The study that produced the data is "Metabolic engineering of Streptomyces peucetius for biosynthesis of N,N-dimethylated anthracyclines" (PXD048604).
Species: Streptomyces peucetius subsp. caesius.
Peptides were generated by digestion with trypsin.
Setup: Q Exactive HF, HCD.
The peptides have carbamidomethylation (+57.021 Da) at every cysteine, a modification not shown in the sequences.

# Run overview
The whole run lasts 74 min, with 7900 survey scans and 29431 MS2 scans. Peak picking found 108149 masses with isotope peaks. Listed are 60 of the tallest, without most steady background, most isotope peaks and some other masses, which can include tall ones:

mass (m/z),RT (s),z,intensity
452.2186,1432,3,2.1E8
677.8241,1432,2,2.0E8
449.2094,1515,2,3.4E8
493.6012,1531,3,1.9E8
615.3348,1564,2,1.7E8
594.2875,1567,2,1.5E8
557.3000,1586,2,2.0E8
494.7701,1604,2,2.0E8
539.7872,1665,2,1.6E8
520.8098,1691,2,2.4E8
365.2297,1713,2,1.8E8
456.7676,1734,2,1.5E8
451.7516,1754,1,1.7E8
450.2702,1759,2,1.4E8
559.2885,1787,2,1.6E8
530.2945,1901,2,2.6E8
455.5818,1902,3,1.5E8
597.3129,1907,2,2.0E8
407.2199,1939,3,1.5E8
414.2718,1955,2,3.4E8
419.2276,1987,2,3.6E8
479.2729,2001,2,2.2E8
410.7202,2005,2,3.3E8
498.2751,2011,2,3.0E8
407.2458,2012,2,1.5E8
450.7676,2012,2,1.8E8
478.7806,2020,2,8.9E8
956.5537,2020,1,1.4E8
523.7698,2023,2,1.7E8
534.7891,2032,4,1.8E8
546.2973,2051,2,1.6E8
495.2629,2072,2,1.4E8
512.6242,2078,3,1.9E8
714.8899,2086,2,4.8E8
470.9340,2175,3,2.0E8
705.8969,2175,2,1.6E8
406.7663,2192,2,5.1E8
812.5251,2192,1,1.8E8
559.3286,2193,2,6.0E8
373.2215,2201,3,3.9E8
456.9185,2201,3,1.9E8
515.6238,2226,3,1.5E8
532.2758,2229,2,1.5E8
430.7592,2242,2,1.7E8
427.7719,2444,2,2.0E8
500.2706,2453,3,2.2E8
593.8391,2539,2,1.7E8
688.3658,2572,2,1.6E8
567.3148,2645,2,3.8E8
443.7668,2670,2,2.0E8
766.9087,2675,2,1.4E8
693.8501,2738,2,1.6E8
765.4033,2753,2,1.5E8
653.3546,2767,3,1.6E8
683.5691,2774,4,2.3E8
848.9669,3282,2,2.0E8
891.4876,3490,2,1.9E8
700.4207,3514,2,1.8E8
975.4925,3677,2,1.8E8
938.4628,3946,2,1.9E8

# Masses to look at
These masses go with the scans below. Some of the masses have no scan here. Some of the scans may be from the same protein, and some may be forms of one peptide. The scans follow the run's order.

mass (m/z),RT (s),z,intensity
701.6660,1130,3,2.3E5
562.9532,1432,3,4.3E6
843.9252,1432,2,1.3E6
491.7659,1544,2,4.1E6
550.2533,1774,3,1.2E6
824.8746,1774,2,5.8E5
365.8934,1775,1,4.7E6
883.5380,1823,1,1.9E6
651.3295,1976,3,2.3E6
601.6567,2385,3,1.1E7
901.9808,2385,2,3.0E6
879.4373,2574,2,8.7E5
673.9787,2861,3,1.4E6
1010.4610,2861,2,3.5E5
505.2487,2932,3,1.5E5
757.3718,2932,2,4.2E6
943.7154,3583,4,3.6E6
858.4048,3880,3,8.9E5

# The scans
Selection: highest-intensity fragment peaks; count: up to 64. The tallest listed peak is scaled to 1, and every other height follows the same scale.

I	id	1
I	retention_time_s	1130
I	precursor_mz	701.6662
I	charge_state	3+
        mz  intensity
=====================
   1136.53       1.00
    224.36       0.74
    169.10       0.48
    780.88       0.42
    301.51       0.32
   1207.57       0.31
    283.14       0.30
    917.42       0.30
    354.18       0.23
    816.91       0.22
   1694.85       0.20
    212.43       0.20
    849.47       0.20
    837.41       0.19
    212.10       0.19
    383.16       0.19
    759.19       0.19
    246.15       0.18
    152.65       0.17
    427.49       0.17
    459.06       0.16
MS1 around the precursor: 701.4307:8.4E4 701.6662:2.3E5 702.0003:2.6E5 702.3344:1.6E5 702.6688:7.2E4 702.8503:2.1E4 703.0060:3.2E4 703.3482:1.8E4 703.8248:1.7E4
Ions assigned: y11 (1136.53); y12 +A (1207.57); y16²⁺ (780.88); y19²⁺ +SDA (917.42); b2 +AP (169.10); internal APN (283.14); internal APNA (354.18)
Call: APTSDAPNAAAPSDKGTTSTDK
Certainty: 0.60
Other contenders: other (0.40)

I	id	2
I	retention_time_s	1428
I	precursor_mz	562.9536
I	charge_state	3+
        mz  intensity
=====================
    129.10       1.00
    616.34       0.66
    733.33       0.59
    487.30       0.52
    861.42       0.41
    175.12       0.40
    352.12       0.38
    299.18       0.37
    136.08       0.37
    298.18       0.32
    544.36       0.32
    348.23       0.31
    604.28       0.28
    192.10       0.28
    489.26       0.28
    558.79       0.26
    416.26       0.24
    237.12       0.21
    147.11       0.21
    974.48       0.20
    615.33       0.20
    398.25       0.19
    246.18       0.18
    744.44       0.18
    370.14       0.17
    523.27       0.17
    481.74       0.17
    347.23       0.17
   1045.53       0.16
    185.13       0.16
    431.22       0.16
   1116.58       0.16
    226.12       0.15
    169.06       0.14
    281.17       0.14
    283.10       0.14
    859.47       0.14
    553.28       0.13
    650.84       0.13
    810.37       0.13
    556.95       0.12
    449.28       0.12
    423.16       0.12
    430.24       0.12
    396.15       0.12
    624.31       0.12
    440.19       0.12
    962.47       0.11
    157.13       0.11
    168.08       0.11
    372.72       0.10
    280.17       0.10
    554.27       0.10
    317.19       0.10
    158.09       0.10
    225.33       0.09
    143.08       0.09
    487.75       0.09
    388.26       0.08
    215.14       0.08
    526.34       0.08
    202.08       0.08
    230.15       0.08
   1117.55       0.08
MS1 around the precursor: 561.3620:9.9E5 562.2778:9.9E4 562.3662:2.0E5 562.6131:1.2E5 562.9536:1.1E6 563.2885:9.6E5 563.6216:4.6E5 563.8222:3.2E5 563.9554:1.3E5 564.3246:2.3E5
Ions assigned: y1 +R (175.12); y4 +AVA (416.26); y5 +A (487.30); y6 +E (616.34); y7 +K (744.44); y7²⁺ (372.72); y8 +D (859.47); y8²⁺ (430.24); y9 +D (974.48); y9²⁺ (487.75); y10 +A (1045.53); y10²⁺ (523.27); y11²⁺ +A (558.79); y12²⁺ +L (615.33); y13²⁺ +A (650.84); b2-H2O (168.08); b2-NH3 (169.06); b3-NH3 (283.10); b4-NH3 (370.14); b5-H2O (440.19); b6-H2O (553.28); b7-H2O (624.31); b9-H2O (810.37); a2 (158.09); precursor-H2O³⁺ (556.95)
Call: QGNSALAADDKEAAVAR
Certainty: 0.99
Other contenders: none

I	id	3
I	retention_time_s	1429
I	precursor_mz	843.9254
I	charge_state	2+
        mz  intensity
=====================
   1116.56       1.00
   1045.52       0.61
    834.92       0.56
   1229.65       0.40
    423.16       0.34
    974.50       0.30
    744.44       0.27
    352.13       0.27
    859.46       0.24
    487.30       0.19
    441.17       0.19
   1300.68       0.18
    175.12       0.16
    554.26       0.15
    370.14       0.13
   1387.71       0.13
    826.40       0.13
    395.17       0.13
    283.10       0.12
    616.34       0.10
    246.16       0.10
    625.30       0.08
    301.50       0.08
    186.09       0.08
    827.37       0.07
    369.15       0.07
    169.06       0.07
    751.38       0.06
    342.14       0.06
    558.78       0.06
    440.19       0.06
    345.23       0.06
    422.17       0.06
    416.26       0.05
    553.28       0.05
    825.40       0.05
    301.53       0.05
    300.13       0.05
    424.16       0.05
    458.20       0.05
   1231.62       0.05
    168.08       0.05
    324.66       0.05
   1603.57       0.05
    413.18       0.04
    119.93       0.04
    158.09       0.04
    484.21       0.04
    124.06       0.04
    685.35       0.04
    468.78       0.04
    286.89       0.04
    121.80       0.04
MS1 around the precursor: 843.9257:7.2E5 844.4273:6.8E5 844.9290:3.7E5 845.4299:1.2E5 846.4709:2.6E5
Same neutral mass as scan 2, in a different charge state and at about the same time. The peaks in common include that scan's y4, y5, y6, y7, y8, y9, y10 and y11²⁺.
Ions assigned: y1 +R (175.12); y2 +A (246.16); y3 +V (345.23); y4 +A (416.26); y5 +A (487.30); y6 +E (616.34); y7 +K (744.44); y8 +D (859.46); y9 +D (974.50); y10 +A (1045.52); y11 +A (1116.56); y11²⁺ (558.78); y12 +L (1229.65); y13 +A (1300.68); y14 +S (1387.71); y15²⁺ +N (751.38); b2 +QG (186.09); b3 +N (300.13); b5 +SA (458.20); y14-H2O²⁺ (685.35); b2-H2O (168.08); b2-NH3 (169.06); b3-NH3 (283.10); b4-H2O (369.15); b4-NH3 (370.14); b5-H2O (440.19); b5-NH3 (441.17); b6-H2O (553.28); b6-NH3 (554.26); b7-NH3 (625.30); a2 (158.09); precursor-H2O²⁺ (834.92)
Call: QGNSALAADDKEAAVAR
Certainty: 0.99
Other contenders: none

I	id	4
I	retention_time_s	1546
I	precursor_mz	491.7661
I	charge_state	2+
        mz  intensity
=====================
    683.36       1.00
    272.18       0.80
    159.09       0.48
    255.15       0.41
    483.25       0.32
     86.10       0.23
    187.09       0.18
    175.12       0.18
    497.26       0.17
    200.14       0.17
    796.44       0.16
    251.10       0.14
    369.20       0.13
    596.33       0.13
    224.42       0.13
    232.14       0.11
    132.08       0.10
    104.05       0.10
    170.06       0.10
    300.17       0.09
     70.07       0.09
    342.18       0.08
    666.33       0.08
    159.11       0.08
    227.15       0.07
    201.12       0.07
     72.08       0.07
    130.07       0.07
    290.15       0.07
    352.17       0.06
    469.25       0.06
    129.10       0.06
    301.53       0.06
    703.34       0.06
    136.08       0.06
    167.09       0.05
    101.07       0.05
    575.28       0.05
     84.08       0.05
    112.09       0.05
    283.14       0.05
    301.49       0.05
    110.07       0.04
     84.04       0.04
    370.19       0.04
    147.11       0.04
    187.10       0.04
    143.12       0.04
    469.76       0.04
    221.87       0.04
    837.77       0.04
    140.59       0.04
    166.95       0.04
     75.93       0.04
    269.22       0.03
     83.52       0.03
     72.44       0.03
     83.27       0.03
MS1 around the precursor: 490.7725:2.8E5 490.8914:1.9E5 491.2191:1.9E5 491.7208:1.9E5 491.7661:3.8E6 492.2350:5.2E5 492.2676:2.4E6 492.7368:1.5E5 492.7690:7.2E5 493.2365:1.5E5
Ions assigned: y1 +R (175.12); y2 +G (232.14); y3 +H (369.20); y4 +Q (497.26); y5 +V (596.33); y6 +S (683.36); y6²⁺ (342.18); y7 +I (796.44); b2 +WI (300.17); y3-NH3 (352.17); y6-NH3 (666.33); a2 (272.18); precursor-NH3²⁺ (483.25); internal IS (201.12); imm. V (72.08); imm. Q-NH3 (84.04); imm. L/I (86.10); imm. Q (101.07); imm. H (110.07); imm. R-NH3 (112.09); imm. W (159.09)
Call: WISVQHGR
Certainty: 0.99
Other contenders: none

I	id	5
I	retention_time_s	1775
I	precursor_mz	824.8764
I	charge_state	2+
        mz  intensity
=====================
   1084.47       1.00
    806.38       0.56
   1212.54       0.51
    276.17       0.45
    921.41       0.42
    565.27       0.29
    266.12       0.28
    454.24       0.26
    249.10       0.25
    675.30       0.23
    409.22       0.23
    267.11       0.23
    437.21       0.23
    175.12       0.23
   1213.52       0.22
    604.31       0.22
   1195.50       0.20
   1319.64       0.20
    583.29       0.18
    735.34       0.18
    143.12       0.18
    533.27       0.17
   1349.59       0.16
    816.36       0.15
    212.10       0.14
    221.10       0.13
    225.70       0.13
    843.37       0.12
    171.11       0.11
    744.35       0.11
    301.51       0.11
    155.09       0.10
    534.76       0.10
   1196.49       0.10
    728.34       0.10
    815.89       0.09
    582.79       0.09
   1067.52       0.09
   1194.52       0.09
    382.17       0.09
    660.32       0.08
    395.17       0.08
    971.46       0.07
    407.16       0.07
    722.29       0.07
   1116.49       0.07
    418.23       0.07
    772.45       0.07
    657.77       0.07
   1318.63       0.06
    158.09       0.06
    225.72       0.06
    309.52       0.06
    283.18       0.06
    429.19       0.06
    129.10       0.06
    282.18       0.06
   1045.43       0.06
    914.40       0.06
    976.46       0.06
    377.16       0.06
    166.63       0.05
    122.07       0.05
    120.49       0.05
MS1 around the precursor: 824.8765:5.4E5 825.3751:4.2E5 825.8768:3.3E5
Ions assigned: y1 +R (175.12); y2 +T (276.17); y5 +GAE (533.27); y6 +A (604.31); y7 +M (735.34); y8 +A (806.38); y9 +D (921.41); y10 +Y (1084.47); y11 +Q (1212.54); y12 +H (1349.59); y12²⁺ (675.30); b2 +GL (171.11); b4 +EH (437.21); b5 +Q (565.27); b6 +Y (728.34); b7 +D (843.37); b8 +A (914.40); b10 +MA (1116.49); y1-NH3 (158.09); y11-H2O (1194.52); y11-NH3 (1195.50); a2 (143.12); a4 (409.22); precursor-NH3²⁺ (816.36); internal EH-H2O (249.10); internal HQ (266.12); internal EH (267.11); internal EHQ-H2O (377.16); internal EHQ (395.17); internal HQY (429.19)
Call: GLEHQYDAMAGAETR
Certainty: 0.99
Other contenders: none

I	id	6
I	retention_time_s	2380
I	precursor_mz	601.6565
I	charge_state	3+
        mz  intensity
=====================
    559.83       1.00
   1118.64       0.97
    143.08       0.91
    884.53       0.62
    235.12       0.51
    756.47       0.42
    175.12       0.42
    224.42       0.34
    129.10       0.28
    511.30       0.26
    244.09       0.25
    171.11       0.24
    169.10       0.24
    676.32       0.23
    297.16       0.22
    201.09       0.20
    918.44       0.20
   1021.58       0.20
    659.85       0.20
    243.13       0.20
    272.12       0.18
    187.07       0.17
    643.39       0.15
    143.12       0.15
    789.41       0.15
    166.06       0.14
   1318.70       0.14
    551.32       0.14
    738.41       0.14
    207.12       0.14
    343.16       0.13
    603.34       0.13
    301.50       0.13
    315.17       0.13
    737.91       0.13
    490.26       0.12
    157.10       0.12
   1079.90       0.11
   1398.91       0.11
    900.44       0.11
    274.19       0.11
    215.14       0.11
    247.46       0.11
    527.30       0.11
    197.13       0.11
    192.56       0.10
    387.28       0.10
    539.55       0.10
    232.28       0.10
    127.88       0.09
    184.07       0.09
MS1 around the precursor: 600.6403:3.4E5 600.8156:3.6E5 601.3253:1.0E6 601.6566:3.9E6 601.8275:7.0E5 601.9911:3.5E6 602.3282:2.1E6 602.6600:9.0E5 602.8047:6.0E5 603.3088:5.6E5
Ions assigned: y1 +R (175.12); y2 +V (274.19); y5 +QQL (643.39); y6 +L (756.47); y7 +Q (884.53); y8 +H (1021.58); y8²⁺ (511.30); y9 +P (1118.64); y9²⁺ (559.83); y11 +AE (1318.70); y13²⁺ +GV (737.91); b2 +AA (143.08); y9-NH3²⁺ (551.32); internal GV-CO (129.10); internal VA-CO (143.12); internal GV (157.10); internal VA (171.11); internal AD (187.07); internal AE (201.09); internal PH-CO (207.12); internal PH (235.12); internal ADG (244.09); internal DGV (272.12); y13²⁺+i (738.41)
Call: AAADGVAEPHQLQQLVR
Certainty: 0.99
Other contenders: none

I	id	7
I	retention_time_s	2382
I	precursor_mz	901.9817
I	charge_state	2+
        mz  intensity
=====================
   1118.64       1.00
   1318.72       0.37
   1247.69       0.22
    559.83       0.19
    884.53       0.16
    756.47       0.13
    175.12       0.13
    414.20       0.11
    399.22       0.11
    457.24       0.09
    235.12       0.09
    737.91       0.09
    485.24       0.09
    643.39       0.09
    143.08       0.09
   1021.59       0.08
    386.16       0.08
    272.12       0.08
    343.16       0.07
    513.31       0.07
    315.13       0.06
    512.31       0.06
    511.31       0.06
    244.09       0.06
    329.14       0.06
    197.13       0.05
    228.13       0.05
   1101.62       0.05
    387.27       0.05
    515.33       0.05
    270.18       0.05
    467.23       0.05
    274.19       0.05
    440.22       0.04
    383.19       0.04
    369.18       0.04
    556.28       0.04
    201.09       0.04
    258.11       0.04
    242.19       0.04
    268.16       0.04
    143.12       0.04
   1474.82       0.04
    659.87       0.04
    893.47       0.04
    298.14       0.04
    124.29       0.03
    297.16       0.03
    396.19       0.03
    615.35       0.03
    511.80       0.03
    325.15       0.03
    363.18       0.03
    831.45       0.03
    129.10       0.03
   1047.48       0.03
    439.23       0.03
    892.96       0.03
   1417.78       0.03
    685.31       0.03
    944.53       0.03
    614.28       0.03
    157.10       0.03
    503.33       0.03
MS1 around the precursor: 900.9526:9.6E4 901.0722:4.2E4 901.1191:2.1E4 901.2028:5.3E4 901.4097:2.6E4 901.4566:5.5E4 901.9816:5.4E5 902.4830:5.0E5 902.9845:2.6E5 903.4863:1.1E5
The same neutral mass as scan 6, at another charge and at about the same time. Recurring here: scan 6's y5, y6, y7, y8, y9, y9²⁺, y11 and y13²⁺.
Ions assigned: y1 +R (175.12); y2 +V (274.19); y3 +L (387.27); y4 +Q (515.33); y5 +Q (643.39); y6 +L (756.47); y7 +Q (884.53); y8 +H (1021.59); y9 +P (1118.64); y9²⁺ (559.83); y10 +E (1247.69); y11 +A (1318.72); y11²⁺ (659.87); y13 +GV (1474.82); y13²⁺ (737.91); b2 +AA (143.08); b4 +AD (329.14); b6 +GV (485.24); b7 +A (556.28); b8 +E (685.31); b11 +PHQ (1047.48); y9-NH3 (1101.62); y10-H2O²⁺ (615.35); b6-H2O (467.23); a6 (457.24); precursor-NH3²⁺ (893.47); internal GV-CO (129.10); internal GV (157.10); internal AE (201.09); internal GVA (228.13); internal PH (235.12); internal ADG (244.09); internal AAD (258.11); internal DGV (272.12); internal AEP (298.14); internal AADG (315.13); internal ADGV (343.16); internal PHQ (363.18)
Call: AAADGVAEPHQLQQLVR
Certainty: 0.99
Other contenders: none

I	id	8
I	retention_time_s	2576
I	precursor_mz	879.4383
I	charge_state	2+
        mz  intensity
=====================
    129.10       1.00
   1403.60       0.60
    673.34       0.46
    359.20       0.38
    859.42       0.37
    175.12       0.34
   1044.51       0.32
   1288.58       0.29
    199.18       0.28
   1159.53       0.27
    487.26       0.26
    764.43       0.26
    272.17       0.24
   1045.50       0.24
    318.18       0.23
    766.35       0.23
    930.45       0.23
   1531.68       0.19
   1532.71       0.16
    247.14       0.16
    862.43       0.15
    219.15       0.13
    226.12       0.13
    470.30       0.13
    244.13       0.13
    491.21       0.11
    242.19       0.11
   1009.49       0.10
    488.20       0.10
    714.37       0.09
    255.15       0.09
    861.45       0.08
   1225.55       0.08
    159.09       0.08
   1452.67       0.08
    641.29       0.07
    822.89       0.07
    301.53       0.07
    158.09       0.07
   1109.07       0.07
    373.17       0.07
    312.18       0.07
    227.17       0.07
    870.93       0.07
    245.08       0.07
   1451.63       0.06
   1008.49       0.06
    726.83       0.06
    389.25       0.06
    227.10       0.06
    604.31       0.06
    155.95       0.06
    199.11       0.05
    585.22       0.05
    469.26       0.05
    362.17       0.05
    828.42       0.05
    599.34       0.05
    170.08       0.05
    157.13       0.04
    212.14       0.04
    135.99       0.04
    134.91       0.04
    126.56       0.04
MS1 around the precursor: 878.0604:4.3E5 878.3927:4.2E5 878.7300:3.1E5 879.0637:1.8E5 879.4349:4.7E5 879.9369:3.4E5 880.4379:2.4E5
Ions assigned: y1 +R (175.12); y2 +P (272.17); y3 +S (359.20); y4 +Q (487.26); y5 +W (673.34); y6 +W (859.42); y7 +A (930.45); y8 +N (1044.51); y9 +D (1159.53); y10 +E (1288.58); y11 +D (1403.60); y12 +K (1531.68); y12²⁺ (766.35); y13²⁺ +L (822.89); b2 +LL (227.17); b4 +KD (470.30); b5 +E (599.34); b6 +D (714.37); y1-NH3 (158.09); y2-NH3 (255.15); y4-H2O (469.26); a2 (199.18); precursor-NH3²⁺ (870.93); internal LK (242.19); internal KD (244.13); internal DE (245.08); internal KDE (373.17); internal KDED (488.20); imm. W (159.09)
Call: LLKDEDNAWWQSPR
Certainty: 0.99
Other contenders: none
Protein: Penicillin acylase family protein (OGH68_15010, A0ABY6I9K5)

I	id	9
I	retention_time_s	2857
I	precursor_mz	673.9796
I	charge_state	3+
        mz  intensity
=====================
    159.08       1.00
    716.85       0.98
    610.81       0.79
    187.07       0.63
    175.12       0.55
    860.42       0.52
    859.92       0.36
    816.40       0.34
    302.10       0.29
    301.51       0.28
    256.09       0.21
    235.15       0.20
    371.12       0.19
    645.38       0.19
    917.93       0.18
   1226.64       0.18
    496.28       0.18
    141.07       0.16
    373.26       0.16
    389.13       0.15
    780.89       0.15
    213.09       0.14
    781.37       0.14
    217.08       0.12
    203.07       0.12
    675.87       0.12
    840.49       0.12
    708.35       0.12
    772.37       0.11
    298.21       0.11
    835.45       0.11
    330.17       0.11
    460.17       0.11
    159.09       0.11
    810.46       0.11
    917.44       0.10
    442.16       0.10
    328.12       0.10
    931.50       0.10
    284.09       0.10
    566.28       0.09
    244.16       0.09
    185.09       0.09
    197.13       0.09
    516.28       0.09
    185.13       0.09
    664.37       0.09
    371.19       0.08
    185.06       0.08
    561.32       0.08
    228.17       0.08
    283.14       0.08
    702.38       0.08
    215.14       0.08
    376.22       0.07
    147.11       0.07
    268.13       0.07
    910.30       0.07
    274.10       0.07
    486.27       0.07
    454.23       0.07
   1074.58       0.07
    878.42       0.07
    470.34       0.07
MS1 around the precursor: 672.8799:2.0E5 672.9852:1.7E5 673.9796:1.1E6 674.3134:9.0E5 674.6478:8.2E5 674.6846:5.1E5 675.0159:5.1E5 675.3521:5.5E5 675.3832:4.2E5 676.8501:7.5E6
Ions assigned: y1 +R (175.12); y3 +VV (373.26); y6 +WFE (835.45); y7²⁺ +R (496.28); y10²⁺ +GGD (610.81); y12²⁺ +PD (716.85); y13²⁺ +Q (780.89); y14²⁺ +A (816.40); y15²⁺ +S (859.92); b2 +DA (187.07); b3 +D (302.10); b4 +S (389.13); b5 +A (460.17); y13-NH3²⁺ (772.37); b3-H2O (284.09); b4-H2O (371.12); b5-H2O (442.16); a2 (159.08); a3 (274.10); internal DS-H2O (185.06); internal PD-CO (185.09); internal DS (203.07); internal PD (213.09); imm. W (159.09); y15²⁺+i (860.42)
Call: DADSAQPDGGDRWFEVVR
Certainty: 0.99
Other contenders: none
Protein: Penicillin acylase family protein (OGH68_15010, A0ABY6I9K5)

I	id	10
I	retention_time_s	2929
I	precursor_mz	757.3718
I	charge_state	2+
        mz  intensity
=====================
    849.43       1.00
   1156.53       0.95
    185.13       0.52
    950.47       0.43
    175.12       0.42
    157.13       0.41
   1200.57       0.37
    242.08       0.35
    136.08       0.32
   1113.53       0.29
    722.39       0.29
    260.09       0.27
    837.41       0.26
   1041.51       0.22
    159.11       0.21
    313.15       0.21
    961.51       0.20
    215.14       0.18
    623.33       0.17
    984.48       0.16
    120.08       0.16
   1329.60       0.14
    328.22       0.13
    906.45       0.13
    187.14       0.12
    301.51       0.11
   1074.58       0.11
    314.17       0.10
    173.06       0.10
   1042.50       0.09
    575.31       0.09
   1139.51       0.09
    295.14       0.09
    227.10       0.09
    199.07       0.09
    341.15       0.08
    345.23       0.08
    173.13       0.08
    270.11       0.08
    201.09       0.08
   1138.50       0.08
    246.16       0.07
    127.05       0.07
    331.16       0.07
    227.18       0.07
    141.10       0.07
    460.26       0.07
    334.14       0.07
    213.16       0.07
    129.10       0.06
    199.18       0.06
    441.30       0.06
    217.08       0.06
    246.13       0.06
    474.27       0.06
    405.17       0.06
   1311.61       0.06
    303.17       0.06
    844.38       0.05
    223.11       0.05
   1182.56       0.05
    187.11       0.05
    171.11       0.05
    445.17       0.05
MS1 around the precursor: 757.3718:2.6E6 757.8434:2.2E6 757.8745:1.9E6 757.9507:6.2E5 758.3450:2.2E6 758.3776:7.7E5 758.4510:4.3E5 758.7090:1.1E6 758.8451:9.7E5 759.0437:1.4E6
Ions assigned: y1 +R (175.12); y3 +WV (460.26); y4 +Y (623.33); y6 +PE (849.43); y7 +T (950.47); y8 +Y (1113.53); y9 +S (1200.57); y10 +E (1329.60); b2 +LA (185.13); b3 +E (314.17); y9-H2O (1182.56); y10-H2O (1311.61); a2 (157.13); internal ES-H2O (199.07); internal AE (201.09); internal ES (217.08); internal PE (227.10); imm. Y (136.08)
Call: LAESYTPEYWVR
Certainty: 0.99
Other contenders: none

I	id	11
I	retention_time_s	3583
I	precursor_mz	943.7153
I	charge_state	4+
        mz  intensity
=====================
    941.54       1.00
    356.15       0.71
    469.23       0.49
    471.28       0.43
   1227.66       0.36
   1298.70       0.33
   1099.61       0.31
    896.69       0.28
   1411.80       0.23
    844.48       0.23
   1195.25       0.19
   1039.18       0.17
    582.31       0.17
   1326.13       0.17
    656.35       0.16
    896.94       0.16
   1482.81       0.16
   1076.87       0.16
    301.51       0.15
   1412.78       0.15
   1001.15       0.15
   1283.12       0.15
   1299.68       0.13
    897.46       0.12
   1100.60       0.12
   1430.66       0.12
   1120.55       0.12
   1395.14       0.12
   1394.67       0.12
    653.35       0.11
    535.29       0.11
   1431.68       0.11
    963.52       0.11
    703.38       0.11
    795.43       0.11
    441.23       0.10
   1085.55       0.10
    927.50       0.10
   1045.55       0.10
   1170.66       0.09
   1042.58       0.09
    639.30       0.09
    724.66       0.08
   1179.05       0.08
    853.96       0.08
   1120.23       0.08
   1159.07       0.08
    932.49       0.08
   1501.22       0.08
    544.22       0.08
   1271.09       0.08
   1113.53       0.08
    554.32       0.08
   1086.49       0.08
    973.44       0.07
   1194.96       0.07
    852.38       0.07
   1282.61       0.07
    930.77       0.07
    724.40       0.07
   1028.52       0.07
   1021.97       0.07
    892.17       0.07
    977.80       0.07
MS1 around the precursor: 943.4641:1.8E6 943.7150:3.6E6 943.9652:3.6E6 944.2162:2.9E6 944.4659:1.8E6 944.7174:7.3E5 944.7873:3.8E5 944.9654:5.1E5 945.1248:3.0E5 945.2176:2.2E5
Ions assigned: y7 (844.48); y8 +P (941.54); y8²⁺ (471.28); y9 +T (1042.58); y10 +G (1099.61); y11 +A (1170.66); y12 +G (1227.66); y13 +A (1298.70); y14 +L (1411.80); y15 +A (1482.81); y17²⁺ +SH (853.96); y18²⁺ +F (927.50); y20²⁺ +MA (1028.52); y21²⁺ +N (1085.55); y22²⁺ +F (1159.07); y24²⁺ +SC (1282.61); y25²⁺ +S (1326.13); y26²⁺ +H (1394.67); y29²⁺ +AAA (1501.22); y29³⁺ (1001.15); b5 (544.22); b11 (1120.55); b6-H2O (639.30); internal PEE (356.15); internal PEEL (469.23); internal PEELI (582.31); internal PEELIA (653.35); y24²⁺+i (1283.12)
Call: TSPEELIAAAHSSCFNMAFSHALAGAGTPPTRLETK via the M+1 peak
Certainty: 0.99
Other contenders: none

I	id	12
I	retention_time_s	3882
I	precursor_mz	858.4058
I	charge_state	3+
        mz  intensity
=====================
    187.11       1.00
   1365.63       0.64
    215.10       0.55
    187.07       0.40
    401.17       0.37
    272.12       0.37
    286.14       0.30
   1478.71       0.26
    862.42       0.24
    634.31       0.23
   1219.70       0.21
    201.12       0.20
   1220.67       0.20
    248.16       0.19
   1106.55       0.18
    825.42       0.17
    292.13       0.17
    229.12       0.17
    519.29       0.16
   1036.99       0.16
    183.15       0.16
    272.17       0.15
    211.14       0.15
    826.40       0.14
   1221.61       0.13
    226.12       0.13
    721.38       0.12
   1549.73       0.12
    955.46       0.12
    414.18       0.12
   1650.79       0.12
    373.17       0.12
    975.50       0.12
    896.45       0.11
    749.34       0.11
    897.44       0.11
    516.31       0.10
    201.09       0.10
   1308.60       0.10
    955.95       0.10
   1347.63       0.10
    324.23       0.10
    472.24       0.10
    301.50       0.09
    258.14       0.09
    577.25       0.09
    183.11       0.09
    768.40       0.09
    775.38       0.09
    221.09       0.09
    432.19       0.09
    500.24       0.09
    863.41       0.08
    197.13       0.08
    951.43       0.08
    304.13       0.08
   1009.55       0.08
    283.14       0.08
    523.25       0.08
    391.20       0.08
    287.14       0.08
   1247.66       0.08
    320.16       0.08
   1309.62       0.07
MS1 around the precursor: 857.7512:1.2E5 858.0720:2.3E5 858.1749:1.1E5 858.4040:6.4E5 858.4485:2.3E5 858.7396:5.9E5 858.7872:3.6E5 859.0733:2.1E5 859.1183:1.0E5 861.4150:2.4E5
Ions assigned: y2 +TK (248.16); y4 +RD (519.29); y5 +D (634.31); y6 +D (749.34); y7 +L (862.42); y8 +I (975.50); y9 +M (1106.55); y11 +SD (1308.60); y12 +G (1365.63); y13 +I (1478.71); y14 +A (1549.73); y14²⁺ (775.38); y15 +T (1650.79); y18²⁺ +GAM (955.46); y19²⁺ +Y (1036.99); b2 +DV (215.10); b3 +G (272.12); b4 +E (401.17); b5 +V (500.24); y12-H2O (1347.63); a2 (187.11); a4 (373.17); internal GE (187.07); internal EV-CO (201.12); internal YG (221.09); internal EV (229.12); internal IGS (258.14); internal YGA (292.13); internal AMT (304.13); internal VYG (320.16); internal VYGA (391.20)
Call: DVGEVYGAMTAIGSDMILDDRDTK via the M+1 peak
Certainty: 0.99
Other contenders: none

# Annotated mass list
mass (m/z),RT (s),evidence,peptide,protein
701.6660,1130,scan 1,APTSDAPNAAAPSDKGTTSTDK (uncertain),-
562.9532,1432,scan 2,QGNSALAADDKEAAVAR,-
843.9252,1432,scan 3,QGNSALAADDKEAAVAR,-
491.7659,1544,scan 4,WISVQHGR,-
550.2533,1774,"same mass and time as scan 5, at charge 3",GLEHQYDAMAGAETR,-
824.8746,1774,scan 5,GLEHQYDAMAGAETR,-
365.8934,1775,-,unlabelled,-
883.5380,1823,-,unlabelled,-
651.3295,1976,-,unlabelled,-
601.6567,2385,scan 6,AAADGVAEPHQLQQLVR,-
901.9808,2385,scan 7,AAADGVAEPHQLQQLVR,-
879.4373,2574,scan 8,LLKDEDNAWWQSPR,Penicillin acylase family protein (A0ABY6I9K5)
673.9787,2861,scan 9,DADSAQPDGGDRWFEVVR,Penicillin acylase family protein (A0ABY6I9K5)
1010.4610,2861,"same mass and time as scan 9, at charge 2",DADSAQPDGGDRWFEVVR,Penicillin acylase family protein (A0ABY6I9K5)
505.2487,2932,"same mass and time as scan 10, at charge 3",LAESYTPEYWVR,-
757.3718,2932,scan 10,LAESYTPEYWVR,-
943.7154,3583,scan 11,TSPEELIAAAHSSCFNMAFSHALAGAGTPPTRLETK via the M+1 peak,-
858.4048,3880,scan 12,DVGEVYGAMTAIGSDMILDDRDTK via the M+1 peak,-

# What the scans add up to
- Scans 8 and 9: 2 peptides of Penicillin acylase family protein (OGH68_15010, A0ABY6I9K5). These scans cover residues 735-752 and 754-767 of its 932 residues.